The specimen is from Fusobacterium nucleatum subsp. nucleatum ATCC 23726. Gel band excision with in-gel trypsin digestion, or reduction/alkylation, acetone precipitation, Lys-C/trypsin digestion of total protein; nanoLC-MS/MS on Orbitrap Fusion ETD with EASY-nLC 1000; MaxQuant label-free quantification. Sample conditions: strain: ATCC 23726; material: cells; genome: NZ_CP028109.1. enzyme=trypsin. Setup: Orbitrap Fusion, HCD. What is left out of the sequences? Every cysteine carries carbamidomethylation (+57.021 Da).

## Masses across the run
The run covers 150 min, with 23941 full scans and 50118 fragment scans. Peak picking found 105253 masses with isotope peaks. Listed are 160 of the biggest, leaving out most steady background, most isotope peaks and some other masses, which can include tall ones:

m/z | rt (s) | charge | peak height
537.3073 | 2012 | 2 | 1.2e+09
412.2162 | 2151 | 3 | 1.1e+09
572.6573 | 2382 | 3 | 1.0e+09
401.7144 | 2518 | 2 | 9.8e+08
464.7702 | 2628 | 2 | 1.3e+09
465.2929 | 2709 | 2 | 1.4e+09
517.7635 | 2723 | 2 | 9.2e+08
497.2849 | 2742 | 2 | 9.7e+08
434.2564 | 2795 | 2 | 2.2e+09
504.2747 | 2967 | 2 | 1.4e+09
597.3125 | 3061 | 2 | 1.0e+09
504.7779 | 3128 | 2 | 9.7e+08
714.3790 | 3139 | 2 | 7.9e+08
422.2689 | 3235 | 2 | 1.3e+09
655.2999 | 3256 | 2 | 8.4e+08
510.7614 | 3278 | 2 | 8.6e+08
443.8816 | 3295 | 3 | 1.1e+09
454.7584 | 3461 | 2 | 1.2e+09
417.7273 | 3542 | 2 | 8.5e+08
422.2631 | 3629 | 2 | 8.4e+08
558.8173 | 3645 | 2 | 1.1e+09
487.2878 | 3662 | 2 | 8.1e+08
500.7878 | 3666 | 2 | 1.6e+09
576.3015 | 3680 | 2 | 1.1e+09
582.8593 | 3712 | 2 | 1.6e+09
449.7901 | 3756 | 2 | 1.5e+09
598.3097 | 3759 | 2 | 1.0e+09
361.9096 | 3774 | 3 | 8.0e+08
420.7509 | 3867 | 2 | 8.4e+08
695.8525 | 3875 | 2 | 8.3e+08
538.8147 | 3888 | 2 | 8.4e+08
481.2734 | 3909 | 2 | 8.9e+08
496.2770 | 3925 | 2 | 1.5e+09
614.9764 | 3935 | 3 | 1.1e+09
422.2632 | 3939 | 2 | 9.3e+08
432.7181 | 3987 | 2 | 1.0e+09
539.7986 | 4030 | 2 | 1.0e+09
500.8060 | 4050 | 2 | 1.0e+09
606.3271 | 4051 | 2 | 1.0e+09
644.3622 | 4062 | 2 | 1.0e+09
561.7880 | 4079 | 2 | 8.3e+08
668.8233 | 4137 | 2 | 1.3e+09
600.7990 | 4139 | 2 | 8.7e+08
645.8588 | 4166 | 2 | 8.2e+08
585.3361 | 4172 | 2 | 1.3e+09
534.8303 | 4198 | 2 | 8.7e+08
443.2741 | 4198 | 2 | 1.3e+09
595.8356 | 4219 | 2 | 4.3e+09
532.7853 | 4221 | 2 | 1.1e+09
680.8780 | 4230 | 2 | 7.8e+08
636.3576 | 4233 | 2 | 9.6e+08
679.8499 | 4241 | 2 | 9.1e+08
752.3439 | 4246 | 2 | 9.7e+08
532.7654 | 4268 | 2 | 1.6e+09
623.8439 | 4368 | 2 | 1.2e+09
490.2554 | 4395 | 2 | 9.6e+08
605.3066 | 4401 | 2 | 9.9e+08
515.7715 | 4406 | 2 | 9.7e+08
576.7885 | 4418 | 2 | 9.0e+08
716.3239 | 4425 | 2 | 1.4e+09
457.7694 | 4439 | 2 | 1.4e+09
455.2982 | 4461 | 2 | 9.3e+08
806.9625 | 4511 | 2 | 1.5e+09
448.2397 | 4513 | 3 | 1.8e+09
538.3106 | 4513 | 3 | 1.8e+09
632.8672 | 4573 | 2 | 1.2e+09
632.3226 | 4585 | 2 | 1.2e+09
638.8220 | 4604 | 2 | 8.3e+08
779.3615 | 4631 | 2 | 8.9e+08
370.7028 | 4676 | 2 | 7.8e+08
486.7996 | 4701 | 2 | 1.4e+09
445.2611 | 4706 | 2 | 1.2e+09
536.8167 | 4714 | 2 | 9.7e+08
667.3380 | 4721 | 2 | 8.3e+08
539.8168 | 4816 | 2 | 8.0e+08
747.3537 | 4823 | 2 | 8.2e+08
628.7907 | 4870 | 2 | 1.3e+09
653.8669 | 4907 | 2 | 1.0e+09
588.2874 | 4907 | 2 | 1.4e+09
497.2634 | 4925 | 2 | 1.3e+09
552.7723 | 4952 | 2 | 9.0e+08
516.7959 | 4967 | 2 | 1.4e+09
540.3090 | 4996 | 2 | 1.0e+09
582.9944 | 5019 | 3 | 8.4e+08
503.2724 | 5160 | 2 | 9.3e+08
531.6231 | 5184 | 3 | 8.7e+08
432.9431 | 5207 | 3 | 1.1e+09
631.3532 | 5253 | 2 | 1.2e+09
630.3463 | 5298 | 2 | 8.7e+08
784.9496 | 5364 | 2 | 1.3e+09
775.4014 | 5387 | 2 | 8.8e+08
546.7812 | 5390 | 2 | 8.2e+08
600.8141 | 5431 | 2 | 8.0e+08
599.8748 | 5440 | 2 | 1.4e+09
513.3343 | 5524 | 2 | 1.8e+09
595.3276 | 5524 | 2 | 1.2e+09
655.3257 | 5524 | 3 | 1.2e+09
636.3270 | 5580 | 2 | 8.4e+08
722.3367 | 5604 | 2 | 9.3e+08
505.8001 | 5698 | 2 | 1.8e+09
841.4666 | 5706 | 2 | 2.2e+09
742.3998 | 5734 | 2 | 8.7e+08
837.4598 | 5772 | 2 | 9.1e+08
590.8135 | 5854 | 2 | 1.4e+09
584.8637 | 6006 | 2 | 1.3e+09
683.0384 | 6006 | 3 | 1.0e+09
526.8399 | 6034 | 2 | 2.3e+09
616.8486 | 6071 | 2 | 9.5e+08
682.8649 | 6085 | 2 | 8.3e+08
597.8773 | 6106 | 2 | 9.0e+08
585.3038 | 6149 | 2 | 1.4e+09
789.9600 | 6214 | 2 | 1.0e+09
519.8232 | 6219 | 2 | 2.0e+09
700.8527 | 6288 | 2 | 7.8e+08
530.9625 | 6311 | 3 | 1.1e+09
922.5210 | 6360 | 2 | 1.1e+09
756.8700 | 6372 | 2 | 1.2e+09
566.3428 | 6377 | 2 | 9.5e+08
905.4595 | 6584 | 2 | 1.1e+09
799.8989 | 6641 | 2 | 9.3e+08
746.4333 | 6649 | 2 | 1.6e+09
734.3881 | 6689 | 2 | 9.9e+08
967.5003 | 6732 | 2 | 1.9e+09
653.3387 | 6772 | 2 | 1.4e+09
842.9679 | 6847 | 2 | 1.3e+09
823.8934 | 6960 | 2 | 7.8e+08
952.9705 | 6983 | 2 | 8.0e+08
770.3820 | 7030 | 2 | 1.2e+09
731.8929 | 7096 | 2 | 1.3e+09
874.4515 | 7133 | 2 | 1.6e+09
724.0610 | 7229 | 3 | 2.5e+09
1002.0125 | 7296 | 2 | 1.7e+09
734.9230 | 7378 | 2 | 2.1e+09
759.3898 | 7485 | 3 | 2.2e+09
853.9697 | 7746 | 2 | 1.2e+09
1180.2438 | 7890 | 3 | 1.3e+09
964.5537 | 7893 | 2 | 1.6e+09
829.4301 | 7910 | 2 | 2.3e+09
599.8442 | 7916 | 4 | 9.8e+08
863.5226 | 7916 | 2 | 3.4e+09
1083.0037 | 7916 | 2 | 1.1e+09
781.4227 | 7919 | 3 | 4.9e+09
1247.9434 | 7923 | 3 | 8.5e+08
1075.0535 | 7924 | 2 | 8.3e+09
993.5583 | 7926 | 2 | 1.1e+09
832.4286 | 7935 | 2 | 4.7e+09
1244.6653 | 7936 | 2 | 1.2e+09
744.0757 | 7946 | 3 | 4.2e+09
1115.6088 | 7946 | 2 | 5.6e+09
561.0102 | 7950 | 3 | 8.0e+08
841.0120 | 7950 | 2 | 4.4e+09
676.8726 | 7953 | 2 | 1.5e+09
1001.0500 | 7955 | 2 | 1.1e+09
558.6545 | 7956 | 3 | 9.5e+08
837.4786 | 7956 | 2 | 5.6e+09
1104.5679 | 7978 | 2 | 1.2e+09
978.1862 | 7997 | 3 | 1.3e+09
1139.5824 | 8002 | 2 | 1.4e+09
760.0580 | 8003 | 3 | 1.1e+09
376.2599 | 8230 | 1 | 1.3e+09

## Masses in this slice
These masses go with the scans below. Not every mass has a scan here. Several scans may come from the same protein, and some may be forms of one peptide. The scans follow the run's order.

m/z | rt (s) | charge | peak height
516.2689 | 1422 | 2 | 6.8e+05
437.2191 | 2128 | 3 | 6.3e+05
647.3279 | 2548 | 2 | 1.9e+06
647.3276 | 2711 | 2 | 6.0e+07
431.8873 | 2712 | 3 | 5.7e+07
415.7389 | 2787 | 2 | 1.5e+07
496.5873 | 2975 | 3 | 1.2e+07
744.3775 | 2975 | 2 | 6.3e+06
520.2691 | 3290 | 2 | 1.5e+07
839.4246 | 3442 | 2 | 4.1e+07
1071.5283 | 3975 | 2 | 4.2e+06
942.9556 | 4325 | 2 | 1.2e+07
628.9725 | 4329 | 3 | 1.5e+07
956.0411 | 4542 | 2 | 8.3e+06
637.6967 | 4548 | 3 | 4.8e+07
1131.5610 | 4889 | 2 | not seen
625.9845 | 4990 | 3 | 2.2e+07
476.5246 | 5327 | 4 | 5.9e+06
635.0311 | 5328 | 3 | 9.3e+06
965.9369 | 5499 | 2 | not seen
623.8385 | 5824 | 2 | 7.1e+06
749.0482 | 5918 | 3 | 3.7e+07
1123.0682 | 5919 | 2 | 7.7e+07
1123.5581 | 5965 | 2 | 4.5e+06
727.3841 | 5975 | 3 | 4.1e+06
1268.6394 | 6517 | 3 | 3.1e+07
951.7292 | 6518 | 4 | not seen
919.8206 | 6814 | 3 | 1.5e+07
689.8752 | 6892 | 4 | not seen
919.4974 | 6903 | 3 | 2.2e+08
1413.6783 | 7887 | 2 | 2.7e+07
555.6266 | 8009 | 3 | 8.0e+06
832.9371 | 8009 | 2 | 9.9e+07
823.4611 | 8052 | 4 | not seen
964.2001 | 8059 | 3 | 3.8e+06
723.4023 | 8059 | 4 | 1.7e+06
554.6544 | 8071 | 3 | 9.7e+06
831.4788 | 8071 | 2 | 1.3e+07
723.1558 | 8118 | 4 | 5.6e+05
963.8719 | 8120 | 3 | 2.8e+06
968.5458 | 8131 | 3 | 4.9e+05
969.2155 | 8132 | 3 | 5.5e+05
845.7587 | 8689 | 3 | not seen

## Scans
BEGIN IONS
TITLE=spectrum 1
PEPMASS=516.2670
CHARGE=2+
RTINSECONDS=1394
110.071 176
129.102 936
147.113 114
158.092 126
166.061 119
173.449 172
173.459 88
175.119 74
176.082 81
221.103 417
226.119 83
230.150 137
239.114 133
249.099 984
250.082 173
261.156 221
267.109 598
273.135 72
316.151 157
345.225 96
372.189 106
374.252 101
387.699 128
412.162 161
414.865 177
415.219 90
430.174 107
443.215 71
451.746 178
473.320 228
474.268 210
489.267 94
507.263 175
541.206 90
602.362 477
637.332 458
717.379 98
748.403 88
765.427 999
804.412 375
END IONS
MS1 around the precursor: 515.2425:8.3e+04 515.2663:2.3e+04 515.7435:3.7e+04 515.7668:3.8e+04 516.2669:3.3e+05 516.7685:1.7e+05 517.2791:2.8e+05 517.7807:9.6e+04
Proposed peptide: EHYEVARK
P(correct): 99%
What each peak is:
- H immonium, 110.071
- y1-H2O, 129.102
- y1, 147.113
- a2, 239.114
- b2-H2O, 249.099
- b2, 267.109
- y3, 374.252
- b3-H2O, 412.162
- b3, 430.174
- b7++, 443.215
- y7++, 451.746
- y4, 473.320
- precursor-H2O++, 507.263
- b4-H2O, 541.206
- y5, 602.362
- y6-NH3, 748.403
- y6, 765.427

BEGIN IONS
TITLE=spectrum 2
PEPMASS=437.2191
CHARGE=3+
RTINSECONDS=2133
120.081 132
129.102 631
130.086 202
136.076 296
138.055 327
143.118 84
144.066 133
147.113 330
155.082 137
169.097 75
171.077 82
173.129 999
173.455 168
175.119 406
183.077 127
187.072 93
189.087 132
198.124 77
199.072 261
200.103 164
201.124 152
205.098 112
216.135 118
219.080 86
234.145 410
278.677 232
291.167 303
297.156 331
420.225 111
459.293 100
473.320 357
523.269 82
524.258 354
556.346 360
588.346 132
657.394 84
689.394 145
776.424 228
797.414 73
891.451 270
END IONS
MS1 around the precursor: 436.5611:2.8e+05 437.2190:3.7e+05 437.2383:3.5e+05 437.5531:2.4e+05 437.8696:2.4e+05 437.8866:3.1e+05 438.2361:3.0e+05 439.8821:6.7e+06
Proposed peptide: TVAM(ox)DSTDGLKR
P(correct): 99%
What each peak is:
- a2, 173.129
- y1, 175.119
- b2, 201.124
- y4, 473.320
- y5, 588.346
- y6, 689.394
- y7, 776.424
- y8, 891.451

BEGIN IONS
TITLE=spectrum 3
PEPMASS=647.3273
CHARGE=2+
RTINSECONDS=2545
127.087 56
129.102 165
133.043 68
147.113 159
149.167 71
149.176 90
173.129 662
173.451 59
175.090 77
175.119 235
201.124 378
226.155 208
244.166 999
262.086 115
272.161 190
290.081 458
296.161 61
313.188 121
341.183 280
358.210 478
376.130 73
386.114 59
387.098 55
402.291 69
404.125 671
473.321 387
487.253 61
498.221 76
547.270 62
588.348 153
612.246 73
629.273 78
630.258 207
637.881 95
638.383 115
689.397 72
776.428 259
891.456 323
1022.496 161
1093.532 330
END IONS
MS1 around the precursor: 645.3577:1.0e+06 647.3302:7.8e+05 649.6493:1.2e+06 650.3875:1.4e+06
Relative to scan 2, the neutral mass is about 16.00 Da lighter. The peaks in common include scan 2's b2, y1, y4, y5, y6, y7 and y8.
Proposed peptide: TVAMDSTDGLKR
P(correct): 99%
What each peak is:
- a2, 173.129
- y1, 175.119
- b2, 201.124
- a3, 244.166
- b3, 272.161
- y4, 473.321
- y10++, 547.270
- y5, 588.348
- y6, 689.397
- y7, 776.428
- y8, 891.456
- y9, 1022.496
- y10, 1093.532

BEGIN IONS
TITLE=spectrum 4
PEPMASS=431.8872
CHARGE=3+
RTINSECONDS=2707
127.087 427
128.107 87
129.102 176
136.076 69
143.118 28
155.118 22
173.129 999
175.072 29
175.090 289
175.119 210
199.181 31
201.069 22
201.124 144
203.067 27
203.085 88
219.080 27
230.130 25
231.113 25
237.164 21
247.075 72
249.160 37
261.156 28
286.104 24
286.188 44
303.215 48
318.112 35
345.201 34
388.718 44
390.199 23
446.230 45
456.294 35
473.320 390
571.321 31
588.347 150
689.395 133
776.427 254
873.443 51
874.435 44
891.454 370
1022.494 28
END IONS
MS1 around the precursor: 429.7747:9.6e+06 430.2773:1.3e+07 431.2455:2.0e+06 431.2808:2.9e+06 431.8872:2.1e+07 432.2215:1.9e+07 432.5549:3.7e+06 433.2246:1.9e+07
The same neutral mass as scan 3, at another charge, but 3 min later. Shared peaks include scan 3's b2, y1, y4, y5, y6, y7, y8 and y9.
Proposed peptide: TVAMDSTDGLKR
P(correct): 99%
What each peak is:
- a2, 173.129
- internal DS-CO, 175.072
- internal AM-CO, 175.090
- y1, 175.119
- b2, 201.124
- internal DS, 203.067
- internal AM, 203.085
- internal MD-CO, 219.080
- y4++, 237.164
- internal MD, 247.075
- y2-NH3, 286.188
- y2, 303.215
- internal AMD, 318.112
- y6++, 345.201
- y7++, 388.718
- y8++, 446.230
- y4-NH3, 456.294
- y4, 473.320
- y5-NH3, 571.321
- y5, 588.347
- y6, 689.395
- y7, 776.427
- y8-H2O, 873.443
- y8-NH3, 874.435
- y8, 891.454
- y9, 1022.494

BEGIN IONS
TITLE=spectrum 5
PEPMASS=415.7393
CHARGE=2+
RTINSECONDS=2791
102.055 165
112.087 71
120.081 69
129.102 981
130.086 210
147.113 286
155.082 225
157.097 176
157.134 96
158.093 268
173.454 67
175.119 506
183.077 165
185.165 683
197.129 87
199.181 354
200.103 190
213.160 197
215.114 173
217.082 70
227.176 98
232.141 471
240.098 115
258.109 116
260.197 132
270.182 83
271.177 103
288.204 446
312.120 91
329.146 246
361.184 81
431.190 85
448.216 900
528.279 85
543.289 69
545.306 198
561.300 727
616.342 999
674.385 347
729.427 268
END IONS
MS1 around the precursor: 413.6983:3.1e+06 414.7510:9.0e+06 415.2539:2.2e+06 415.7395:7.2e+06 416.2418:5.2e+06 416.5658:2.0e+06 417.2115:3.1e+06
Proposed peptide: GVIISEGR
P(correct): 95%
What each peak is:
- E immonium, 102.055
- R-NH3 immonium, 112.087
- a2, 129.102
- b2, 157.097
- y1-NH3, 158.093
- y1, 175.119
- internal VI-CO, 185.165
- internal II-CO, 199.181
- internal VI, 213.160
- y2-NH3, 215.114
- internal SE, 217.082
- internal II, 227.176
- y2, 232.141
- b3, 270.182
- y3, 361.184
- y4-NH3, 431.190
- y4, 448.216
- y5-H2O, 543.289
- y5, 561.300
- y6, 674.385

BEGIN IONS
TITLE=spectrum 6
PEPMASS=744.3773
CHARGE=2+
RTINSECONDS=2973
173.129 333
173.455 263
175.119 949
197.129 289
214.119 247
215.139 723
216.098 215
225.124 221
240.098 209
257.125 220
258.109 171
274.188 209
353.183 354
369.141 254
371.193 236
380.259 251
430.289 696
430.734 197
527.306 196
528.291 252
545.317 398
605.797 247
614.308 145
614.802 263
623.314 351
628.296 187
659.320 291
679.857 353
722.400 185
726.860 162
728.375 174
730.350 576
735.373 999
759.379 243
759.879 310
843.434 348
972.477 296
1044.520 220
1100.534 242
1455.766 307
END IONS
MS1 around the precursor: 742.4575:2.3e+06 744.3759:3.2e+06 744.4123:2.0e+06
Proposed peptide: EIQQEISDDRVR
P(correct): 99%
What each peak is:
- y1, 175.119
- a2, 215.139
- b2-H2O, 225.124
- internal QE-H2O, 240.098
- internal QQ, 257.125
- internal QE, 258.109
- y2, 274.188
- b3-H2O, 353.183
- b3, 371.193
- y3, 430.289
- y7++, 430.734
- y4-H2O, 527.306
- y4-NH3, 528.291
- y4, 545.317
- y10-H2O++, 614.308
- y10-NH3++, 614.802
- y10++, 623.314
- b5, 628.296
- y11++, 679.857
- y6-NH3, 730.350
- precursor-H2O++, 735.373
- y7-NH3, 843.434
- y8-NH3, 972.477
- y9-NH3, 1100.534

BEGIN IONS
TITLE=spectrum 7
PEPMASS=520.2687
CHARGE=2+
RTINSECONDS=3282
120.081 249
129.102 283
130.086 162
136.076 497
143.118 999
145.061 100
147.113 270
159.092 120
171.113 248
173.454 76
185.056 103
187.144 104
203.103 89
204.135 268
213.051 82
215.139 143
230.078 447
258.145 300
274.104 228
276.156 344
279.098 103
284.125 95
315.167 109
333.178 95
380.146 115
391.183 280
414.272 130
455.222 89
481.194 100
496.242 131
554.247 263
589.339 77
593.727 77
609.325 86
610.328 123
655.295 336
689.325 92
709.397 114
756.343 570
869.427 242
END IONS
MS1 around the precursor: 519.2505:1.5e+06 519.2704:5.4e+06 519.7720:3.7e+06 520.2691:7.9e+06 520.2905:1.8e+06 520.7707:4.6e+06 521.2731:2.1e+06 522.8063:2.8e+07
Proposed peptide: GIITTYDEK
P(correct): 99%
What each peak is:
- y1-H2O, 129.102
- y1-NH3, 130.086
- Y immonium, 136.076
- a2, 143.118
- y1, 147.113
- b2, 171.113
- internal IT-CO, 187.144
- internal TT, 203.103
- internal IT, 215.139
- y2-H2O, 258.145
- y2, 276.156
- internal YD, 279.098
- internal TYD, 380.146
- y3, 391.183
- internal TTYD, 481.194
- y4, 554.247
- y5, 655.295
- y6, 756.343
- y7, 869.427

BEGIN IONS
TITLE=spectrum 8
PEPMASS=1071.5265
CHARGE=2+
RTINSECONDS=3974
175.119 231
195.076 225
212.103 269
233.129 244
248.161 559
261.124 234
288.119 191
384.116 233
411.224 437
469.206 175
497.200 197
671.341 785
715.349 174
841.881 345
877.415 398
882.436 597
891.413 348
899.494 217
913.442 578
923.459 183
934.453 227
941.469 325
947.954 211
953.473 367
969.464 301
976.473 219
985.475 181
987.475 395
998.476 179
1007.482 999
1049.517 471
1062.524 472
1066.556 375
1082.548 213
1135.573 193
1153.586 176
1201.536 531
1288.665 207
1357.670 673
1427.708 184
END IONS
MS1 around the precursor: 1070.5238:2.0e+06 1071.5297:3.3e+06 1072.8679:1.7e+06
Proposed peptide: TREGRDLYGEMTESGVITK
P(correct): 90%
What each peak is:
- y2, 248.161
- b6, 715.349
- b15++, 841.881
- b16++, 891.413
- b17++, 947.954
- b18++, 998.476
- precursor-H2O++, 1062.524
- y13, 1427.708

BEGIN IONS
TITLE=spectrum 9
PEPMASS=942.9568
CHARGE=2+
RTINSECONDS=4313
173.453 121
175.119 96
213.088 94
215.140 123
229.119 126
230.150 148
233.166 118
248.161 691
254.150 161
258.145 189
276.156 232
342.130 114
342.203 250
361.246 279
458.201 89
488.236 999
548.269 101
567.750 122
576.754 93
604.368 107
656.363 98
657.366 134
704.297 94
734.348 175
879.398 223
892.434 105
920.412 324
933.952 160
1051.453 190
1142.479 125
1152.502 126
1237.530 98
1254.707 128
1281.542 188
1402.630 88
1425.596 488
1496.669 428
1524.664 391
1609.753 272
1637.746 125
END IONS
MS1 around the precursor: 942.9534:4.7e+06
Proposed peptide: EGRDLYGEMTESGVITK
P(correct): 98%
What each peak is:
- internal IT, 215.140
- internal DL, 229.119
- y2-H2O, 230.150
- y2, 248.161
- y3, 361.246
- b4, 458.201
- b10-H2O++, 567.750
- b10++, 576.754
- y6, 604.368
- b13-H2O++, 704.297
- b6, 734.348
- b8, 920.412
- precursor-H2O++, 933.952
- b9, 1051.453
- b10, 1152.502
- b11, 1281.542
- b13, 1425.596
- a14, 1496.669
- b14, 1524.664
- a15, 1609.753
- b15, 1637.746

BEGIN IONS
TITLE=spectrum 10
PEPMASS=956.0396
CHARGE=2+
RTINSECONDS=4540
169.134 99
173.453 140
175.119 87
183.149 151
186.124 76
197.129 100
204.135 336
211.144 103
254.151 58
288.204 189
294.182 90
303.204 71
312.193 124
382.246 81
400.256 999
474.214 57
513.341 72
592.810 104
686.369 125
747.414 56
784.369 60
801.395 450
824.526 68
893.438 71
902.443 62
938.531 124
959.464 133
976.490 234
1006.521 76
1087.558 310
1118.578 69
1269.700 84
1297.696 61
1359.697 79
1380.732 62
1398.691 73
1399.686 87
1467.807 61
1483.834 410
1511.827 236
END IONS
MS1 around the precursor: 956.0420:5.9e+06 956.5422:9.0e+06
Proposed peptide: RGMEVIDTGKPITIPVGK
P(correct): 99%
What each peak is:
- internal PV-CO, 169.134
- internal PI-CO, 183.149
- y2-H2O, 186.124
- internal PV, 197.129
- y2, 204.135
- internal PI, 211.144
- internal PVG, 254.151
- internal PIT-H2O, 294.182
- y3, 303.204
- internal PIT, 312.193
- y4-H2O, 382.246
- y4, 400.256
- b4, 474.214
- y5, 513.341
- b11++, 592.810
- b6, 686.369
- b14-H2O++, 747.414
- b7-NH3, 784.369
- b7, 801.395
- y8, 824.526
- b8, 902.443
- b9, 959.464
- b10, 1087.558
- a12, 1269.700
- b12, 1297.696
- b13-H2O, 1380.732
- a14, 1483.834
- b14, 1511.827

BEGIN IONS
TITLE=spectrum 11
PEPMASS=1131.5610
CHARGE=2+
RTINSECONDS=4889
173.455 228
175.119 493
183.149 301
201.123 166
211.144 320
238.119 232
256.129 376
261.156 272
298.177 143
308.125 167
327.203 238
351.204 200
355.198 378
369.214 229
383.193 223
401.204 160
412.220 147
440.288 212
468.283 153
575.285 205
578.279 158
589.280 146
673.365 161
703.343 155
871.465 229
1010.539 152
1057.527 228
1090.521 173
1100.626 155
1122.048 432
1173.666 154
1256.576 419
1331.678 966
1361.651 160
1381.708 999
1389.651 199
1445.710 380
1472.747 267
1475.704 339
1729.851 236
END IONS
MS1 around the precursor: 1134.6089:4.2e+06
Proposed peptide: IPSAVGYQPNLATEM(ox)GALQER selected as M+1
P(correct): 55%
Close rivals: IPSAVGYQ(deam)PNLATEM(ox)GALQER [30%]; another sequence or form [15%]
Deamidation and a 13C precursor both add about 1 Da.
What each peak is under the best match:
- y1, 175.119
- a2, 183.149
- b2, 211.144
- internal PSA-H2O, 238.119
- internal PSA, 256.129
- b3, 298.177
- b4-H2O, 351.204
- internal PSAV, 355.198
- b4, 369.214
- internal PSAVG, 412.220
- a5, 440.288
- b5, 468.283
- internal PSAVGY, 575.285
- y6, 673.365
- y10-CH4SO, 1057.527
- y13-CH4SO, 1381.708
- y13, 1445.710
- y16-CH4SO, 1729.851

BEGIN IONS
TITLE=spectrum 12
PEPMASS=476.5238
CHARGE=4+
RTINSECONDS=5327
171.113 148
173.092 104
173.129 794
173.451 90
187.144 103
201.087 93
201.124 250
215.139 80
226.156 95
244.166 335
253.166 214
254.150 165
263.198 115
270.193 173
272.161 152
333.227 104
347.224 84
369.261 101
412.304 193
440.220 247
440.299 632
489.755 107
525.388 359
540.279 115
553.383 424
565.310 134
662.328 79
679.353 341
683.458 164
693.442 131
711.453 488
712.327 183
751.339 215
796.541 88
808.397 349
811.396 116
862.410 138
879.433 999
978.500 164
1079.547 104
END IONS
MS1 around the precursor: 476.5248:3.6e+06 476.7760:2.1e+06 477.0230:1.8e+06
Proposed peptide: LRVALTGLTVAENFRDK
P(correct): 99%
What each peak is:
- internal VA, 171.113
- internal AE-CO, 173.092
- internal TV-CO, 173.129
- internal LT-CO, 187.144
- internal AE, 201.087
- internal TV, 201.124
- internal LT, 215.139
- b2-NH3, 253.166
- internal LTG-H2O, 254.150
- b2, 270.193
- internal LTG, 272.161
- b7-H2O++, 347.224
- b3, 369.261
- a4, 412.304
- y7++, 440.220
- b4, 440.299
- y8++, 489.755
- a5, 525.388
- y9++, 540.279
- b5, 553.383
- y4, 565.310
- y5-NH3, 662.328
- y5, 679.353
- a7, 683.458
- b7-H2O, 693.442
- b7, 711.453
- y6, 808.397
- y7-NH3, 862.410
- y7, 879.433
- y8, 978.500
- y9, 1079.547

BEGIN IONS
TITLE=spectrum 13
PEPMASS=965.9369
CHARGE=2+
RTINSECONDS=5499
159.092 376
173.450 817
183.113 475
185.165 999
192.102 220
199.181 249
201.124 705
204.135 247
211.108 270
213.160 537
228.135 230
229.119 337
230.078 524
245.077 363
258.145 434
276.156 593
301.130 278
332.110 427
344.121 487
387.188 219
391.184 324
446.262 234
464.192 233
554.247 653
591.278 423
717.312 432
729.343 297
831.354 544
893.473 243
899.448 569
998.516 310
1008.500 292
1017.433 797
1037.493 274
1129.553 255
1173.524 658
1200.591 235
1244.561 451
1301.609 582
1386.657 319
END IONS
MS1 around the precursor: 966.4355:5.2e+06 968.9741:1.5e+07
Proposed peptide: IVNDNMAGVWNYYDEK
P(correct): 99%
What each peak is:
- W immonium, 159.092
- a2, 185.165
- b2, 213.160
- internal AGV, 228.135
- internal ND, 230.078
- internal DE, 245.077
- y2-H2O, 258.145
- y2, 276.156
- internal WN, 301.130
- internal NDN, 344.121
- y3, 391.184
- internal WNY, 464.192
- y4, 554.247
- y5, 717.312
- y6, 831.354
- y7, 1017.433
- y9, 1173.524
- y10, 1244.561

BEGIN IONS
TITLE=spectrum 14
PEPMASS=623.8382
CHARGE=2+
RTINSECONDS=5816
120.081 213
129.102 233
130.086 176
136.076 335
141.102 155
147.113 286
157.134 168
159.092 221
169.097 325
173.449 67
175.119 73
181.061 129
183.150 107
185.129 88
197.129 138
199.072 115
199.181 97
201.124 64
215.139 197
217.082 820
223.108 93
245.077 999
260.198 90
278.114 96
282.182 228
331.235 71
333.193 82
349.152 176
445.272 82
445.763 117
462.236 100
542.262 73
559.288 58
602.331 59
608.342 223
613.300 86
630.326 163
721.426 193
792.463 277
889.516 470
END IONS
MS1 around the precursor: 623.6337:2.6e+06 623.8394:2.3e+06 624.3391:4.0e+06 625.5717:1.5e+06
Proposed peptide: DELPAIYNALK
P(correct): 99%
What each peak is:
- y1-H2O, 129.102
- y1-NH3, 130.086
- Y immonium, 136.076
- internal PA-CO, 141.102
- y1, 147.113
- internal AI-CO, 157.134
- internal PA, 169.097
- internal AI, 185.129
- a2, 217.082
- b2, 245.077
- y2, 260.198
- internal YN, 278.114
- internal LPA, 282.182
- y3, 331.235
- internal YNA, 349.152
- internal AIYN, 462.236
- internal PAIYN, 559.288
- y5, 608.342
- internal PAIYNA, 630.326
- y6, 721.426
- y7, 792.463
- y8, 889.516

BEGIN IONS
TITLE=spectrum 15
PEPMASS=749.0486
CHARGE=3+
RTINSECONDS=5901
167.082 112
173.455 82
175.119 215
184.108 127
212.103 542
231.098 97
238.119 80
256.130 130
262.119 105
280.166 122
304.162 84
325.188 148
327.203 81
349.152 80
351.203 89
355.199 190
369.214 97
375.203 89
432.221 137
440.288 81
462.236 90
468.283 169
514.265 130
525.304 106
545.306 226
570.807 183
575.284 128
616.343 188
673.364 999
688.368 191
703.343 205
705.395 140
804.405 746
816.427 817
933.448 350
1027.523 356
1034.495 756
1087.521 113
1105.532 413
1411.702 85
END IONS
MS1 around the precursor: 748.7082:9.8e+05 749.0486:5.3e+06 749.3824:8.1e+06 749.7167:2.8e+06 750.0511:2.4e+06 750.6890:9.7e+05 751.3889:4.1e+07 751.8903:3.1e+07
Proposed peptide: IPSAVGYQPNLATEMGALQER
P(correct): 98%
What each peak is:
- y1, 175.119
- internal PN-CO, 184.108
- internal PN, 212.103
- internal TE, 231.098
- internal PSA-H2O, 238.119
- internal PSA, 256.130
- b3-H2O, 280.166
- y2, 304.162
- internal PNL, 325.188
- internal GYQ, 349.152
- b4-H2O, 351.203
- internal PSAV, 355.199
- b4, 369.214
- y3, 432.221
- a5, 440.288
- b5, 468.283
- b6, 525.304
- y4, 545.306
- internal PSAVGY, 575.284
- y5, 616.343
- y6, 673.364
- b7, 688.368
- y7, 804.405
- b8, 816.427
- y8, 933.448
- b10, 1027.523
- y9, 1034.495
- y10-H2O, 1087.521
- y10, 1105.532
- y13-H2O, 1411.702

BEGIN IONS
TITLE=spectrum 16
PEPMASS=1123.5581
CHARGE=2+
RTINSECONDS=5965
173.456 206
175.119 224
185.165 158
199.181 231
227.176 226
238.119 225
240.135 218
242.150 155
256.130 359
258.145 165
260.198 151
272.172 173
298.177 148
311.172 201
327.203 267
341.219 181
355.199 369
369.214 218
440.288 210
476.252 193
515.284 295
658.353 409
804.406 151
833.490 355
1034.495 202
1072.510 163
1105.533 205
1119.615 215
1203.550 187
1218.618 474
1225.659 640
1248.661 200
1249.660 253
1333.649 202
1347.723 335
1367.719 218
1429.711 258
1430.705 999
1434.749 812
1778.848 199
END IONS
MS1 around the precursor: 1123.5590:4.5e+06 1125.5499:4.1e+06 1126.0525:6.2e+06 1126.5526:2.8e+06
Compared with scan 15, this peptide measures about 0.98 Da heavier. The peaks in common include scan 15's b4, y1, y7, y9 and y10.
Proposed peptide: IPSAVGYQPN(deam)LATEMGALQER
P(correct): 99%
What each peak is:
- y1, 175.119
- internal PSA-H2O, 238.119
- internal SAV-H2O, 240.135
- internal GAL, 242.150
- internal PSA, 256.130
- internal SAV, 258.145
- b3, 298.177
- a4, 341.219
- internal PSAV, 355.199
- b4, 369.214
- y7, 804.406
- y9, 1034.495
- y10, 1105.533
- y11, 1218.618
- y12, 1333.649
- y13, 1430.705
- y16, 1778.848

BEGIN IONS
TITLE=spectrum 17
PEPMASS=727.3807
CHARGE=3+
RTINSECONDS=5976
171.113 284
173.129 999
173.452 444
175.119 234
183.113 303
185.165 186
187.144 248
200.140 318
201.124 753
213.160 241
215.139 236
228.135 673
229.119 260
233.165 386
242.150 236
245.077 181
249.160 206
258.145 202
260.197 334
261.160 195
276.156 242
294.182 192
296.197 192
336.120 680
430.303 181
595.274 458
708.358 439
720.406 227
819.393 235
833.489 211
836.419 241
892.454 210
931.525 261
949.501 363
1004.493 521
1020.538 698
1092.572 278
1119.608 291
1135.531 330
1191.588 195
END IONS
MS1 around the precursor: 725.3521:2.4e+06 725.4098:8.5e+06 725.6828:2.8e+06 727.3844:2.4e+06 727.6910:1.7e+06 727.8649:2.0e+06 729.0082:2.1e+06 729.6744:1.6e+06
Proposed peptide: LKAEIVYNIMSNDEEGIIK selected as M+1
P(correct): 80%
Close rivals: another sequence or form [20%]
What each peak is:
- y3++, 187.144
- y2, 260.197
- b3-NH3, 296.197
- y4, 430.303
- b8, 931.525
- y9, 1004.493
- y10, 1135.531

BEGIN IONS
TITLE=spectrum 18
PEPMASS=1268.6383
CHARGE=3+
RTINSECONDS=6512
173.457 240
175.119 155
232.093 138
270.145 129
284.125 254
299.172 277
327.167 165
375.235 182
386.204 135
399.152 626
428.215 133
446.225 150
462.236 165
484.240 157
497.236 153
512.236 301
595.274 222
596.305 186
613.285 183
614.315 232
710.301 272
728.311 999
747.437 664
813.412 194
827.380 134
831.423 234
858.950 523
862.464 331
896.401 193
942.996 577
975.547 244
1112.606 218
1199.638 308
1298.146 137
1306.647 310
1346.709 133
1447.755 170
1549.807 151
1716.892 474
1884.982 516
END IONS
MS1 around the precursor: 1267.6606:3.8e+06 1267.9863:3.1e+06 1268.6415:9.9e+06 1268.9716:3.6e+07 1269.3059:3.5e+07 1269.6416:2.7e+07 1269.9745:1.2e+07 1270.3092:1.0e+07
Proposed peptide: SGSITSVQAVYVPADDLTDPAPATTFSHLDATTVLSR
P(correct): 90%
What each peak is:
- y1, 175.119
- b3, 232.093
- internal PAT, 270.145
- internal PAD, 284.125
- internal VQA, 299.172
- b4-H2O, 327.167
- y3, 375.235
- internal SVQA, 386.204
- internal PADD, 399.152
- b5-H2O, 428.215
- b5, 446.225
- internal QAVY, 462.236
- internal PADDL, 512.236
- internal PADDLT, 613.285
- b7-H2O, 614.315
- y7, 747.437
- b9-H2O, 813.412
- b9, 831.423
- y16++, 858.950
- y8, 862.464
- y18++, 942.996
- y9, 975.547
- y10, 1112.606
- y11, 1199.638
- y25++, 1306.647
- y12, 1346.709
- y13, 1447.755
- y16, 1716.892
- y18, 1884.982

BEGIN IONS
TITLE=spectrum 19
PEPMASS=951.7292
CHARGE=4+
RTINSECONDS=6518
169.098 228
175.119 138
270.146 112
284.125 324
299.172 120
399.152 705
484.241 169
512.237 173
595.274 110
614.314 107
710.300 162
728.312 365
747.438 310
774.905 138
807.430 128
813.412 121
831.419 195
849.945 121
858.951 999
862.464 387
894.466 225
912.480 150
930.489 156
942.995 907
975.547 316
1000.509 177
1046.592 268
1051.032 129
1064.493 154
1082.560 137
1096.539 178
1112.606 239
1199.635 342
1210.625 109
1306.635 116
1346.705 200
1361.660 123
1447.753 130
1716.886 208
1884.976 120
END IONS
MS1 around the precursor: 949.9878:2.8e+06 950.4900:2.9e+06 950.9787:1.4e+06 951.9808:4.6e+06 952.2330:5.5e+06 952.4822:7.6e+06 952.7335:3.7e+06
Same neutral mass as scan 18, in a different charge state and at about the same time. Shared peaks include that scan's y11, y12, y13, y16, y16++, y18, y18++ and y25++.
Proposed peptide: SGSITSVQAVYVPADDLTDPAPATTFSHLDATTVLSR
P(correct): 90%
What each peak is:
- internal PA, 169.098
- y1, 175.119
- internal PAT, 270.146
- internal PAD, 284.125
- internal VQA, 299.172
- internal PADD, 399.152
- internal PADDL, 512.237
- b7-H2O, 614.314
- y7, 747.438
- y14++, 774.905
- b9-H2O, 813.412
- b9, 831.419
- y16-H2O++, 849.945
- y16++, 858.951
- y8, 862.464
- y17++, 894.466
- b10-H2O, 912.480
- b10, 930.489
- y18++, 942.995
- y9, 975.547
- y19++, 1000.509
- y20++, 1051.032
- y10, 1112.606
- y11, 1199.635
- y25++, 1306.635
- y12, 1346.705
- y13, 1447.753
- y16, 1716.886
- y18, 1884.976

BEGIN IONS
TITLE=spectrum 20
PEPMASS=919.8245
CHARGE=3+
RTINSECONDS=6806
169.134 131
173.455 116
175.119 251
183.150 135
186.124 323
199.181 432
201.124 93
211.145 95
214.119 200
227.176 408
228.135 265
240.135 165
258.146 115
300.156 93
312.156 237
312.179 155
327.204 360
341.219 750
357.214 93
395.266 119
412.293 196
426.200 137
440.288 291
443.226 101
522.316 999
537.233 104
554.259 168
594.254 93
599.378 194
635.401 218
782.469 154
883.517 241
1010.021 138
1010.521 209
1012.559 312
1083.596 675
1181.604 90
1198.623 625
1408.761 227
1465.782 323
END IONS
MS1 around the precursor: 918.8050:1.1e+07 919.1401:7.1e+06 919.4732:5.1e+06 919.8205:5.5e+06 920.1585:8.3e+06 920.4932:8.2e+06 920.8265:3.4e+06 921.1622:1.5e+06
Proposed peptide: ILNVLGEPVDNQGPLN(deam)AETFLPIHR
P(correct): 50%
Close rivals: ILNVLGEPVDNQGPIN(deam)AETFLPIHR [50%]
Mass alone cannot separate the I and L versions.
What each peak is under the best match:
- y1, 175.119
- internal PL-CO, 183.150
- internal NV-CO, 186.124
- a2, 199.181
- internal PL, 211.145
- internal NV, 214.119
- b2, 227.176
- internal LN, 228.135
- internal LGE, 300.156
- internal PVD, 312.156
- y2, 312.179
- internal LNV, 327.204
- b3, 341.219
- a4, 412.293
- internal PVDN, 426.200
- b4, 440.288
- y4, 522.316
- internal PVDNQ, 554.259
- y5, 635.401
- y6, 782.469
- y7, 883.517
- y18++, 1010.021
- y18++ M+1, 1010.521
- y8, 1012.559
- y9, 1083.596
- y10-NH3, 1181.604
- y10, 1198.623
- y12, 1408.761
- y13, 1465.782

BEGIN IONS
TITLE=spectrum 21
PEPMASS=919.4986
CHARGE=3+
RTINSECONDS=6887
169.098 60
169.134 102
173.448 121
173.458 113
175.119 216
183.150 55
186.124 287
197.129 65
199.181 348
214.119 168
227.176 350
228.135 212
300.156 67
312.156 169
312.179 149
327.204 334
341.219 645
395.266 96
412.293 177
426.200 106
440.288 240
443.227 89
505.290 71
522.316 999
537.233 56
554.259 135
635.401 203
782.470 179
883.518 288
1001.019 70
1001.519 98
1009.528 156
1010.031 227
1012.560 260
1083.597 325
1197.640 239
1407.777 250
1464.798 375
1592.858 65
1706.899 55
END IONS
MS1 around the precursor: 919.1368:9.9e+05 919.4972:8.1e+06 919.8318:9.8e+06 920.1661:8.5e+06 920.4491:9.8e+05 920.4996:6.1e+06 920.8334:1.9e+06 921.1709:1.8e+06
Proposed peptide: ILNVLGEPVDNQGPLNAETFLPIHR
P(correct): 50%
Close rivals: ILNVLGEPVDNQGPINAETFLPIHR [50%]
Mass alone cannot separate the I and L versions.
What each peak is under the best match:
- internal PV-CO, 169.134
- y1, 175.119
- internal NV-CO, 186.124
- internal PV, 197.129
- a2, 199.181
- internal NV, 214.119
- b2, 227.176
- internal LN, 228.135
- internal LGE, 300.156
- internal PVD, 312.156
- y2, 312.179
- internal LNV, 327.204
- b3, 341.219
- a4, 412.293
- internal PVDN, 426.200
- b4, 440.288
- y4-NH3, 505.290
- y4, 522.316
- internal PVDNQ, 554.259
- y5, 635.401
- y6, 782.470
- y7, 883.518
- y18-NH3++, 1001.019
- y18-NH3++ M+1, 1001.519
- y18++, 1009.528
- y18++ M+1, 1010.031
- y8, 1012.560
- y9, 1083.597
- y10, 1197.640
- y12, 1407.777
- y13, 1464.798
- y14, 1592.858
- y15, 1706.899

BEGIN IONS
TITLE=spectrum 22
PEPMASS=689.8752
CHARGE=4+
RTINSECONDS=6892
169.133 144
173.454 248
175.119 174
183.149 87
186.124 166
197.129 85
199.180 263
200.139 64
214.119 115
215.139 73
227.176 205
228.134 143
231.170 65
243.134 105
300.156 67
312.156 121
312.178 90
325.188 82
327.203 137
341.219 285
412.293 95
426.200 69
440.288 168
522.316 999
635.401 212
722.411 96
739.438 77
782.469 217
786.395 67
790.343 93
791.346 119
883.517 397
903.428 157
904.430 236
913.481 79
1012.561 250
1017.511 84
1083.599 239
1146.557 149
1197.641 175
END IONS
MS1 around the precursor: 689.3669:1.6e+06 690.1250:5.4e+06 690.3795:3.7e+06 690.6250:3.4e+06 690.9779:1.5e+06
Proposed peptide: ILNVLGEPVDNQGPLNAETFLPIHR
P(correct): 50%
Close rivals: ILNVLGEPVDNQGPINAETFLPIHR [50%]
Mass alone cannot separate the I and L versions.
What each peak is under the best match:
- internal PV-CO, 169.133
- y1, 175.119
- internal NV-CO, 186.124
- internal PV, 197.129
- a2, 199.180
- internal LN-CO, 200.139
- internal NV, 214.119
- b2, 227.176
- internal LN, 228.134
- internal LGE, 300.156
- internal PVD, 312.156
- y2, 312.178
- internal PLN, 325.188
- internal LNV, 327.203
- b3, 341.219
- a4, 412.293
- internal PVDN, 426.200
- b4, 440.288
- y4, 522.316
- y5, 635.401
- b7-NH3, 722.411
- b7, 739.438
- y6, 782.469
- y7, 883.517
- y8, 1012.561
- y9, 1083.599
- y10, 1197.641

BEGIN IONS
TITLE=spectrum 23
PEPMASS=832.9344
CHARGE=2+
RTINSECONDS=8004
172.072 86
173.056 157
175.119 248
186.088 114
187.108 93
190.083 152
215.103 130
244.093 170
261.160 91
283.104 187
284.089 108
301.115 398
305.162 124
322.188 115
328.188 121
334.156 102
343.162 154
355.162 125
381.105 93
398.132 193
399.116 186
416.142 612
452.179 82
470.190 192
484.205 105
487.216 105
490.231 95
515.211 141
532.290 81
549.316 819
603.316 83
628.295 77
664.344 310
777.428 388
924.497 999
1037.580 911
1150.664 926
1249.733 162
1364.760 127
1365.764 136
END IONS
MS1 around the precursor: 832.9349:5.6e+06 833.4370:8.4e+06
Proposed peptide: DGQDVLLFIDNIFR
P(correct): 99%
What each peak is:
- b2, 173.056
- y1, 175.119
- internal GQ, 186.088
- internal DV-CO, 187.108
- internal DV, 215.103
- internal QD, 244.093
- internal LF, 261.160
- b3-H2O, 283.104
- b3-NH3, 284.089
- b3, 301.115
- y2-NH3, 305.162
- y2, 322.188
- internal DVL, 328.188
- internal QDV, 343.162
- b4-H2O, 398.132
- b4-NH3, 399.116
- b4, 416.142
- a5, 487.216
- internal FIDN, 490.231
- b5, 515.211
- y4-NH3, 532.290
- y4, 549.316
- b6, 628.295
- y5, 664.344
- y6, 777.428
- y7, 924.497
- y8, 1037.580
- y9, 1150.664
- y10, 1249.733
- y11, 1364.760
- y11 M+1, 1365.764

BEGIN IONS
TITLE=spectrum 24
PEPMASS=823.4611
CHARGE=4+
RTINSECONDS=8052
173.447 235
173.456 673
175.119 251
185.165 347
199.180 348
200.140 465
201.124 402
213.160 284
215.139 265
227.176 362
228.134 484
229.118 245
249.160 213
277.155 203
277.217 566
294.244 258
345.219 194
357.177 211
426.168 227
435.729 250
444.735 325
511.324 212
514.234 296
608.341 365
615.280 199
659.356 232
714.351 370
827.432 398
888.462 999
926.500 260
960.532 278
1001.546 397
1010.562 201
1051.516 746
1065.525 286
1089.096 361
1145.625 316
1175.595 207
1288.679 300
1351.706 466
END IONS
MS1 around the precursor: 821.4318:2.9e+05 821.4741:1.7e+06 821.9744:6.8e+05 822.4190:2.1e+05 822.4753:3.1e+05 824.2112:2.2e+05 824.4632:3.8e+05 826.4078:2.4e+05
Proposed peptide: MNK(me)GTITQIISAVVDIAFKDELPAIYNALK
P(correct): 35%
Close rivals: another sequence or form [65%]
What each peak is:
- b8-H2O++, 435.729
- b8++, 444.735
- y5, 608.341
- b6, 659.356
- b8, 888.462
- y17++, 960.532
- b9, 1001.546
- y20++, 1089.096

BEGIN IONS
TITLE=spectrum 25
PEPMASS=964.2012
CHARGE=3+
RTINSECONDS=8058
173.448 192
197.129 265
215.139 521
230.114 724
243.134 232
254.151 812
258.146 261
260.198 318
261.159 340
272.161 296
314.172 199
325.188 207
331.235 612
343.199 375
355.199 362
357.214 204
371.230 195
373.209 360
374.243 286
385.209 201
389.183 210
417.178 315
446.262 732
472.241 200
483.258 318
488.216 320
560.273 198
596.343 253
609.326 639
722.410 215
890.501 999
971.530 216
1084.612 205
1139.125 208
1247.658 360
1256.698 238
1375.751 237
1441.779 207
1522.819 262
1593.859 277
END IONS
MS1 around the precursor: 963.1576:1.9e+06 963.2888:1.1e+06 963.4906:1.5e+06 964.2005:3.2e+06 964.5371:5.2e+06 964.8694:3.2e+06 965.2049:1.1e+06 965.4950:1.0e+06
Proposed peptide: GTITQIISAVVDVAFKDELPAIYN(deam)ALK
P(correct): 99%
What each peak is:
- internal TI-H2O, 197.129
- internal TI, 215.139
- internal TQ, 230.114
- internal EL, 243.134
- b3-H2O, 254.151
- internal SAV, 258.146
- y2, 260.198
- b3, 272.161
- internal VVD, 314.172
- internal ITQ-H2O, 325.188
- y3, 331.235
- internal ITQ, 343.199
- b4-H2O, 355.199
- internal SAVV, 357.214
- internal ISAV, 371.230
- b4, 373.209
- internal AVVD, 385.209
- y4, 446.262
- b5-H2O, 483.258
- internal PAIYN(deam), 560.273
- b6-H2O, 596.343
- y5, 609.326
- y6, 722.410
- y8, 890.501
- y21++, 1139.125
- y11, 1247.658
- y12, 1375.751
- y13, 1522.819
- y14, 1593.859

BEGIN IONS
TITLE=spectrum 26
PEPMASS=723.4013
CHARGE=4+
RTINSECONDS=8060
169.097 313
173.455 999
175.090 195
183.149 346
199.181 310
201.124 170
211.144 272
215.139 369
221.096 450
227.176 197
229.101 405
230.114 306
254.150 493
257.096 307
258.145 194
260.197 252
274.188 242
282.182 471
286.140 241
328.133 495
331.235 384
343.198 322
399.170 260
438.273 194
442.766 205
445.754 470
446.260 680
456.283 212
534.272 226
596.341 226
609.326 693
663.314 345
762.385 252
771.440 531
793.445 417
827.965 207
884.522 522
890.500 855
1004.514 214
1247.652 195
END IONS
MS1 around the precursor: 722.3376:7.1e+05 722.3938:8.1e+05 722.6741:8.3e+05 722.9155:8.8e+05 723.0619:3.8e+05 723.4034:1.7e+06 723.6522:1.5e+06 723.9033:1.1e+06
Same neutral mass as scan 25, at another charge and at about the same time. The peaks in common include that scan's y2, y3, y4, y5, y8 and y11.
Proposed peptide: GTITQIISAVVDVAFKDELPAIYN(deam)ALK
P(correct): 90%
What each peak is:
- b3-H2O, 254.150
- internal SAV, 258.145
- y2, 260.197
- internal LPA, 282.182
- internal DVA, 286.140
- y3, 331.235
- internal ITQ, 343.198
- y8++, 445.754
- y4, 446.260
- internal ITQI, 456.283
- b6-H2O, 596.341
- y5, 609.326
- y7, 793.445
- y8, 890.500
- y11, 1247.652

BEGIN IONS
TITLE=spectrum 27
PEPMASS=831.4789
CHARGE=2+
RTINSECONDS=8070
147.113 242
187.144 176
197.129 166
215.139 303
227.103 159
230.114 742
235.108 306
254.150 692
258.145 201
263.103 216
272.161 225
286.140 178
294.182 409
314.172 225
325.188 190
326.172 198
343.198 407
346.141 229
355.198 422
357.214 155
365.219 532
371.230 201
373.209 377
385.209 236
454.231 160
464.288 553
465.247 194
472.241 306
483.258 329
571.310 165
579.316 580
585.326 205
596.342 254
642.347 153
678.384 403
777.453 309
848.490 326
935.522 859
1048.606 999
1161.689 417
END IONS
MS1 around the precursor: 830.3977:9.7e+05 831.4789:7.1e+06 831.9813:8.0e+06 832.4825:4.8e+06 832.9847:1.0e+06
Relative to scan 25, this peptide measures about 1228.64 Da lighter. Shared peaks include that scan's b3 and b4. Moved by the same mass: that scan's y12 to 147.113 (y1 here), y13 to 294.182 (y2 here), y14 to 365.219 (y3 here).
Proposed peptide: GTITQIISAVVDVAFK
P(correct): 99%
What each peak is:
- y1, 147.113
- internal TI-CO, 187.144
- internal TI-H2O, 197.129
- internal TI, 215.139
- internal TQ, 230.114
- b3-H2O, 254.150
- internal SAV, 258.145
- b3, 272.161
- internal DVA, 286.140
- y2, 294.182
- internal VVD, 314.172
- internal ITQ-H2O, 325.188
- internal ITQ, 343.198
- b4-H2O, 355.198
- internal SAVV, 357.214
- y3, 365.219
- internal ISAV, 371.230
- b4, 373.209
- internal AVVD, 385.209
- y4, 464.288
- b5-H2O, 483.258
- y5, 579.316
- b6-H2O, 596.342
- y6, 678.384
- y7, 777.453
- y8, 848.490
- y9, 935.522
- y10, 1048.606
- y11, 1161.689

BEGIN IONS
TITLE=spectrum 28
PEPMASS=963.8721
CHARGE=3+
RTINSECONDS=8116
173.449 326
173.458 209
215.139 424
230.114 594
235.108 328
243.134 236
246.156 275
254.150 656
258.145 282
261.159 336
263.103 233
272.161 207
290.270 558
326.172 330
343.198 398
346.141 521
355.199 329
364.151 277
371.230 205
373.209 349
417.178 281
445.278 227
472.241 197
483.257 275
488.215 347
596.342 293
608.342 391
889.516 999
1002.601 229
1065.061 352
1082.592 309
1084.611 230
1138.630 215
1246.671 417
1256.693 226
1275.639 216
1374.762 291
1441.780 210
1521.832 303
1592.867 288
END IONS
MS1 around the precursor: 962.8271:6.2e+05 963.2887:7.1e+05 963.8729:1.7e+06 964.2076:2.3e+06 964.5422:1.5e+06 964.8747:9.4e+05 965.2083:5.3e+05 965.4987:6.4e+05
Relative to scan 26, this peptide measures about 0.98 Da lighter. Shifted by that mass: scan 26's y4 to 445.278, y5 to 608.342, y8 to 889.516, y11 to 1246.671.
Proposed peptide: GTITQIISAVVDVAFKDELPAIYNALK
P(correct): 90%
What each peak is:
- internal TI, 215.139
- internal TQ, 230.114
- internal EL, 243.134
- b3-H2O, 254.150
- internal SAV, 258.145
- b3, 272.161
- internal ITQ, 343.198
- b4-H2O, 355.199
- internal ISAV, 371.230
- b4, 373.209
- y4, 445.278
- b5-H2O, 483.257
- b6-H2O, 596.342
- y5, 608.342
- y8, 889.516
- y9, 1002.601
- y21++, 1138.630
- y11, 1246.671
- y12, 1374.762
- y13, 1521.832
- y14, 1592.867

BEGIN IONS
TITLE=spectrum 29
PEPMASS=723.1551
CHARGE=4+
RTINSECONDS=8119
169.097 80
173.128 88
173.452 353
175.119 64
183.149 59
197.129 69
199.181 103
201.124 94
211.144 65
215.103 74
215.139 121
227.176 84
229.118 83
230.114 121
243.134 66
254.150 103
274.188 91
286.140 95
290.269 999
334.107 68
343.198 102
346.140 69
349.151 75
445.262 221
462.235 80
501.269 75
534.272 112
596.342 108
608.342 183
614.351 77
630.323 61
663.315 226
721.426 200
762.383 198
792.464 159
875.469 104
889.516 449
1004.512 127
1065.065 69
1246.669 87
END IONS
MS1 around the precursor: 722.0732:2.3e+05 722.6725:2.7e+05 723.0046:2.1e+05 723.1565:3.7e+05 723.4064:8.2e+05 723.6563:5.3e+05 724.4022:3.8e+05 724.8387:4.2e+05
The same neutral mass as scan 28, in a different charge state and at about the same time. Shared peaks include scan 28's y5, y8 and y11.
Proposed peptide: GTITQIISAVVDVAFKDELPAIYNALK
P(correct): 90%
What each peak is:
- b3-H2O, 254.150
- internal DVA, 286.140
- internal ITQ, 343.198
- internal YNA, 349.151
- y8++, 445.262
- internal AFKD, 462.235
- b5, 501.269
- b6-H2O, 596.342
- y5, 608.342
- b6, 614.351
- internal PAIYNA, 630.323
- y6, 721.426
- y7, 792.464
- y8, 889.516
- y11, 1246.669
Likely also present: SDMVEDEELLELVEMEVR (3+), giving y1 175.119, y2 274.188, b3 334.107, y4 534.272, y5 663.315, y6 762.383, y7 875.469, y8 1004.512

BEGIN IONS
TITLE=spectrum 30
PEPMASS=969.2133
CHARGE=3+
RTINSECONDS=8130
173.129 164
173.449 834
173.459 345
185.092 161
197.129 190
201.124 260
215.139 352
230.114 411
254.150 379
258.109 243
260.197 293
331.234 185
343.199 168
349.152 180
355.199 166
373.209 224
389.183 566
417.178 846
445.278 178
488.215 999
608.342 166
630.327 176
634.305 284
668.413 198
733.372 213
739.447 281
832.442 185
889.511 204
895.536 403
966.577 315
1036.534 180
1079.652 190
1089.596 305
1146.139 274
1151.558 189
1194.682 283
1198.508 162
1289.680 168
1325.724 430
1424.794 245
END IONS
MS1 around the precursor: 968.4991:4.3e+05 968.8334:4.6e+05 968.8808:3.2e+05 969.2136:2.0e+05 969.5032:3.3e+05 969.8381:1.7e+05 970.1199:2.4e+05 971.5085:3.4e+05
Proposed peptide: GTITQIISAVVDIAFKDELPAIYNALK selected as M+2
P(correct): 60%
Close rivals: another sequence or form [40%]
What each peak is:
- b3-H2O, 254.150
- y2, 260.197
- y3, 331.234
- b4-H2O, 355.199
- b4, 373.209
- y4, 445.278
- y5, 608.342
- y8, 889.511

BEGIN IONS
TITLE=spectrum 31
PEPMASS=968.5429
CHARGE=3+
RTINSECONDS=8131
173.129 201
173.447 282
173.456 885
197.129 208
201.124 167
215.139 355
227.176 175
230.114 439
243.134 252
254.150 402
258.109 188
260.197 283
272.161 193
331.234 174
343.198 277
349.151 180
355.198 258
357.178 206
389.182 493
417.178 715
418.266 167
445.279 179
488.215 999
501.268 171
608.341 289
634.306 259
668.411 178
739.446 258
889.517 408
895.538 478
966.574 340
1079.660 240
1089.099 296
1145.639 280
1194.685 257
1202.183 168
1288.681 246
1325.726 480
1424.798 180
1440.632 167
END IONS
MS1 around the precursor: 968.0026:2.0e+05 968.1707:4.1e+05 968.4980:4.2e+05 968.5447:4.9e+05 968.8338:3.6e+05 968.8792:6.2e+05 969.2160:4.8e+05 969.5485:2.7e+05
Relative to scan 14, this peptide measures about 1656.95 Da heavier. The peaks in common include scan 14's y2, y3, y5 and y8.
Proposed peptide: GTITQIISAVVDIAFKDELPAIYNALK
P(correct): 90%
What each peak is:
- b3-H2O, 254.150
- y2, 260.197
- b3, 272.161
- y3, 331.234
- internal ITQ, 343.198
- internal YNA, 349.151
- b4-H2O, 355.198
- y4, 445.279
- b5, 501.268
- y5, 608.341
- y8, 889.517
- y20++, 1089.099
- y21++, 1145.639
- y22++, 1202.183

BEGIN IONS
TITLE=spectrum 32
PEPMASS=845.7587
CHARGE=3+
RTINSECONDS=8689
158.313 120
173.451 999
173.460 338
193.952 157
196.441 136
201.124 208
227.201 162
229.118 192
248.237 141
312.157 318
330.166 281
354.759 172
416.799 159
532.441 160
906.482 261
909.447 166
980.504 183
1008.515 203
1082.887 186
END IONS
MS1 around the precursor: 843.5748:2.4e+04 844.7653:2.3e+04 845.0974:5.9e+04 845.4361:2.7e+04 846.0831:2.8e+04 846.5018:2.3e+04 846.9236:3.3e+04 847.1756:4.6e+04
Proposed peptide: unknown

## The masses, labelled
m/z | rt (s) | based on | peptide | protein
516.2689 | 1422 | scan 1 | EHYEVARK | atpD
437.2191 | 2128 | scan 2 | TVAM(ox)DSTDGLKR | atpD
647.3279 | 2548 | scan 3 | TVAMDSTDGLKR | atpD
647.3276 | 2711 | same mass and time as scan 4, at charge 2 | TVAMDSTDGLKR | atpD
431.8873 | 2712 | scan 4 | TVAMDSTDGLKR | atpD
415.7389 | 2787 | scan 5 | GVIISEGR | MORN repeat protein (D5RE34)
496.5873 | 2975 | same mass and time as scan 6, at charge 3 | EIQQEISDDRVR | MORN repeat protein (D5RE34)
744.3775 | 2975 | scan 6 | EIQQEISDDRVR | MORN repeat protein (D5RE34)
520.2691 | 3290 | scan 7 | GIITTYDEK | MORN repeat protein (D5RE34)
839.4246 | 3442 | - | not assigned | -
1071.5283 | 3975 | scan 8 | TREGRDLYGEMTESGVITK | atpD
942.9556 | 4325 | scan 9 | EGRDLYGEMTESGVITK | atpD
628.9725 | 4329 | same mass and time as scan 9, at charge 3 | EGRDLYGEMTESGVITK | atpD
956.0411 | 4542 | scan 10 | RGMEVIDTGKPITIPVGK | atpD
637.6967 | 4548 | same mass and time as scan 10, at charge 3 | RGMEVIDTGKPITIPVGK | atpD
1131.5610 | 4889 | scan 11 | IPSAVGYQPNLATEM(ox)GALQER selected as M+1 (uncertain) | atpD
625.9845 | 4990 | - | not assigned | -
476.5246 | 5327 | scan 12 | LRVALTGLTVAENFRDK | atpD
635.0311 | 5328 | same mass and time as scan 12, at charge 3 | LRVALTGLTVAENFRDK | atpD
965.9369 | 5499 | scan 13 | IVNDNMAGVWNYYDEK | MORN repeat protein (D5RE34)
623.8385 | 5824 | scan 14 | DELPAIYNALK | atpD
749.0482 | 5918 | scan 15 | IPSAVGYQPNLATEMGALQER | atpD
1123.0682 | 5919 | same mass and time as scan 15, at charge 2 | IPSAVGYQPNLATEMGALQER | atpD
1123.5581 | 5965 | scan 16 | IPSAVGYQPN(deam)LATEMGALQER | atpD
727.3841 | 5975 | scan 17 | LKAEIVYNIMSNDEEGIIK selected as M+1 (uncertain) | MORN repeat protein (D5RE34), if the peptide is right
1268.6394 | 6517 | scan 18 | SGSITSVQAVYVPADDLTDPAPATTFSHLDATTVLSR | atpD
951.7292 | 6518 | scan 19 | SGSITSVQAVYVPADDLTDPAPATTFSHLDATTVLSR | atpD
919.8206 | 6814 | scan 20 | ILNVLGEPVDNQGPLN(deam)AETFLPIHR (I or L uncertain) | atpD
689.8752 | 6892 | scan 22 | ILNVLGEPVDNQGPLNAETFLPIHR (I or L uncertain) | atpD
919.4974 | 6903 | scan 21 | ILNVLGEPVDNQGPLNAETFLPIHR (I or L uncertain) | atpD
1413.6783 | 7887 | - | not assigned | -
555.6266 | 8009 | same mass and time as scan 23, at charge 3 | DGQDVLLFIDNIFR | atpD
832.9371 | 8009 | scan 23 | DGQDVLLFIDNIFR | atpD
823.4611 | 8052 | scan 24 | MNK(me)GTITQIISAVVDIAFKDELPAIYNALK (only a guess) | atpD, if the peptide is right
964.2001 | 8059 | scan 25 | GTITQIISAVVDVAFKDELPAIYN(deam)ALK | a variant or close relative of atpD
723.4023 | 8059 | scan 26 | GTITQIISAVVDVAFKDELPAIYN(deam)ALK | a variant or close relative of atpD
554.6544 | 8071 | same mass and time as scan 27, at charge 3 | GTITQIISAVVDVAFK | a variant or close relative of atpD
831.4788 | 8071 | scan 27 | GTITQIISAVVDVAFK | a variant or close relative of atpD
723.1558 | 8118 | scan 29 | GTITQIISAVVDVAFKDELPAIYNALK | a variant or close relative of atpD
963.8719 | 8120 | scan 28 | GTITQIISAVVDVAFKDELPAIYNALK | a variant or close relative of atpD
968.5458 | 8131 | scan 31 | GTITQIISAVVDIAFKDELPAIYNALK | atpD
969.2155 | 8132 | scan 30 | GTITQIISAVVDIAFKDELPAIYNALK selected as M+2 (uncertain) | atpD, if the peptide is right
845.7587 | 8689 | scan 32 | not assigned | -

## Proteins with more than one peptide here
- Scans 1, 2, 3, 4, 8, 9, 10, 11, 12, 14, 15, 16, 18, 19, 20, 21, 22, 23, 25, 26, 27, 28, 29 and 31: 14 peptides of ATP synthase subunit beta (atpD, Q8RGE2) or of its close relatives. Scans 24 and 30 may belong here too.
- Scans 5, 6, 7 and 13: 4 peptides of MORN repeat protein (HMPREF0397_1469, D5RE34). These scans cover residues 103-126, 138-146 and 164-175 of its 181 residues. Scan 17 may belong here too.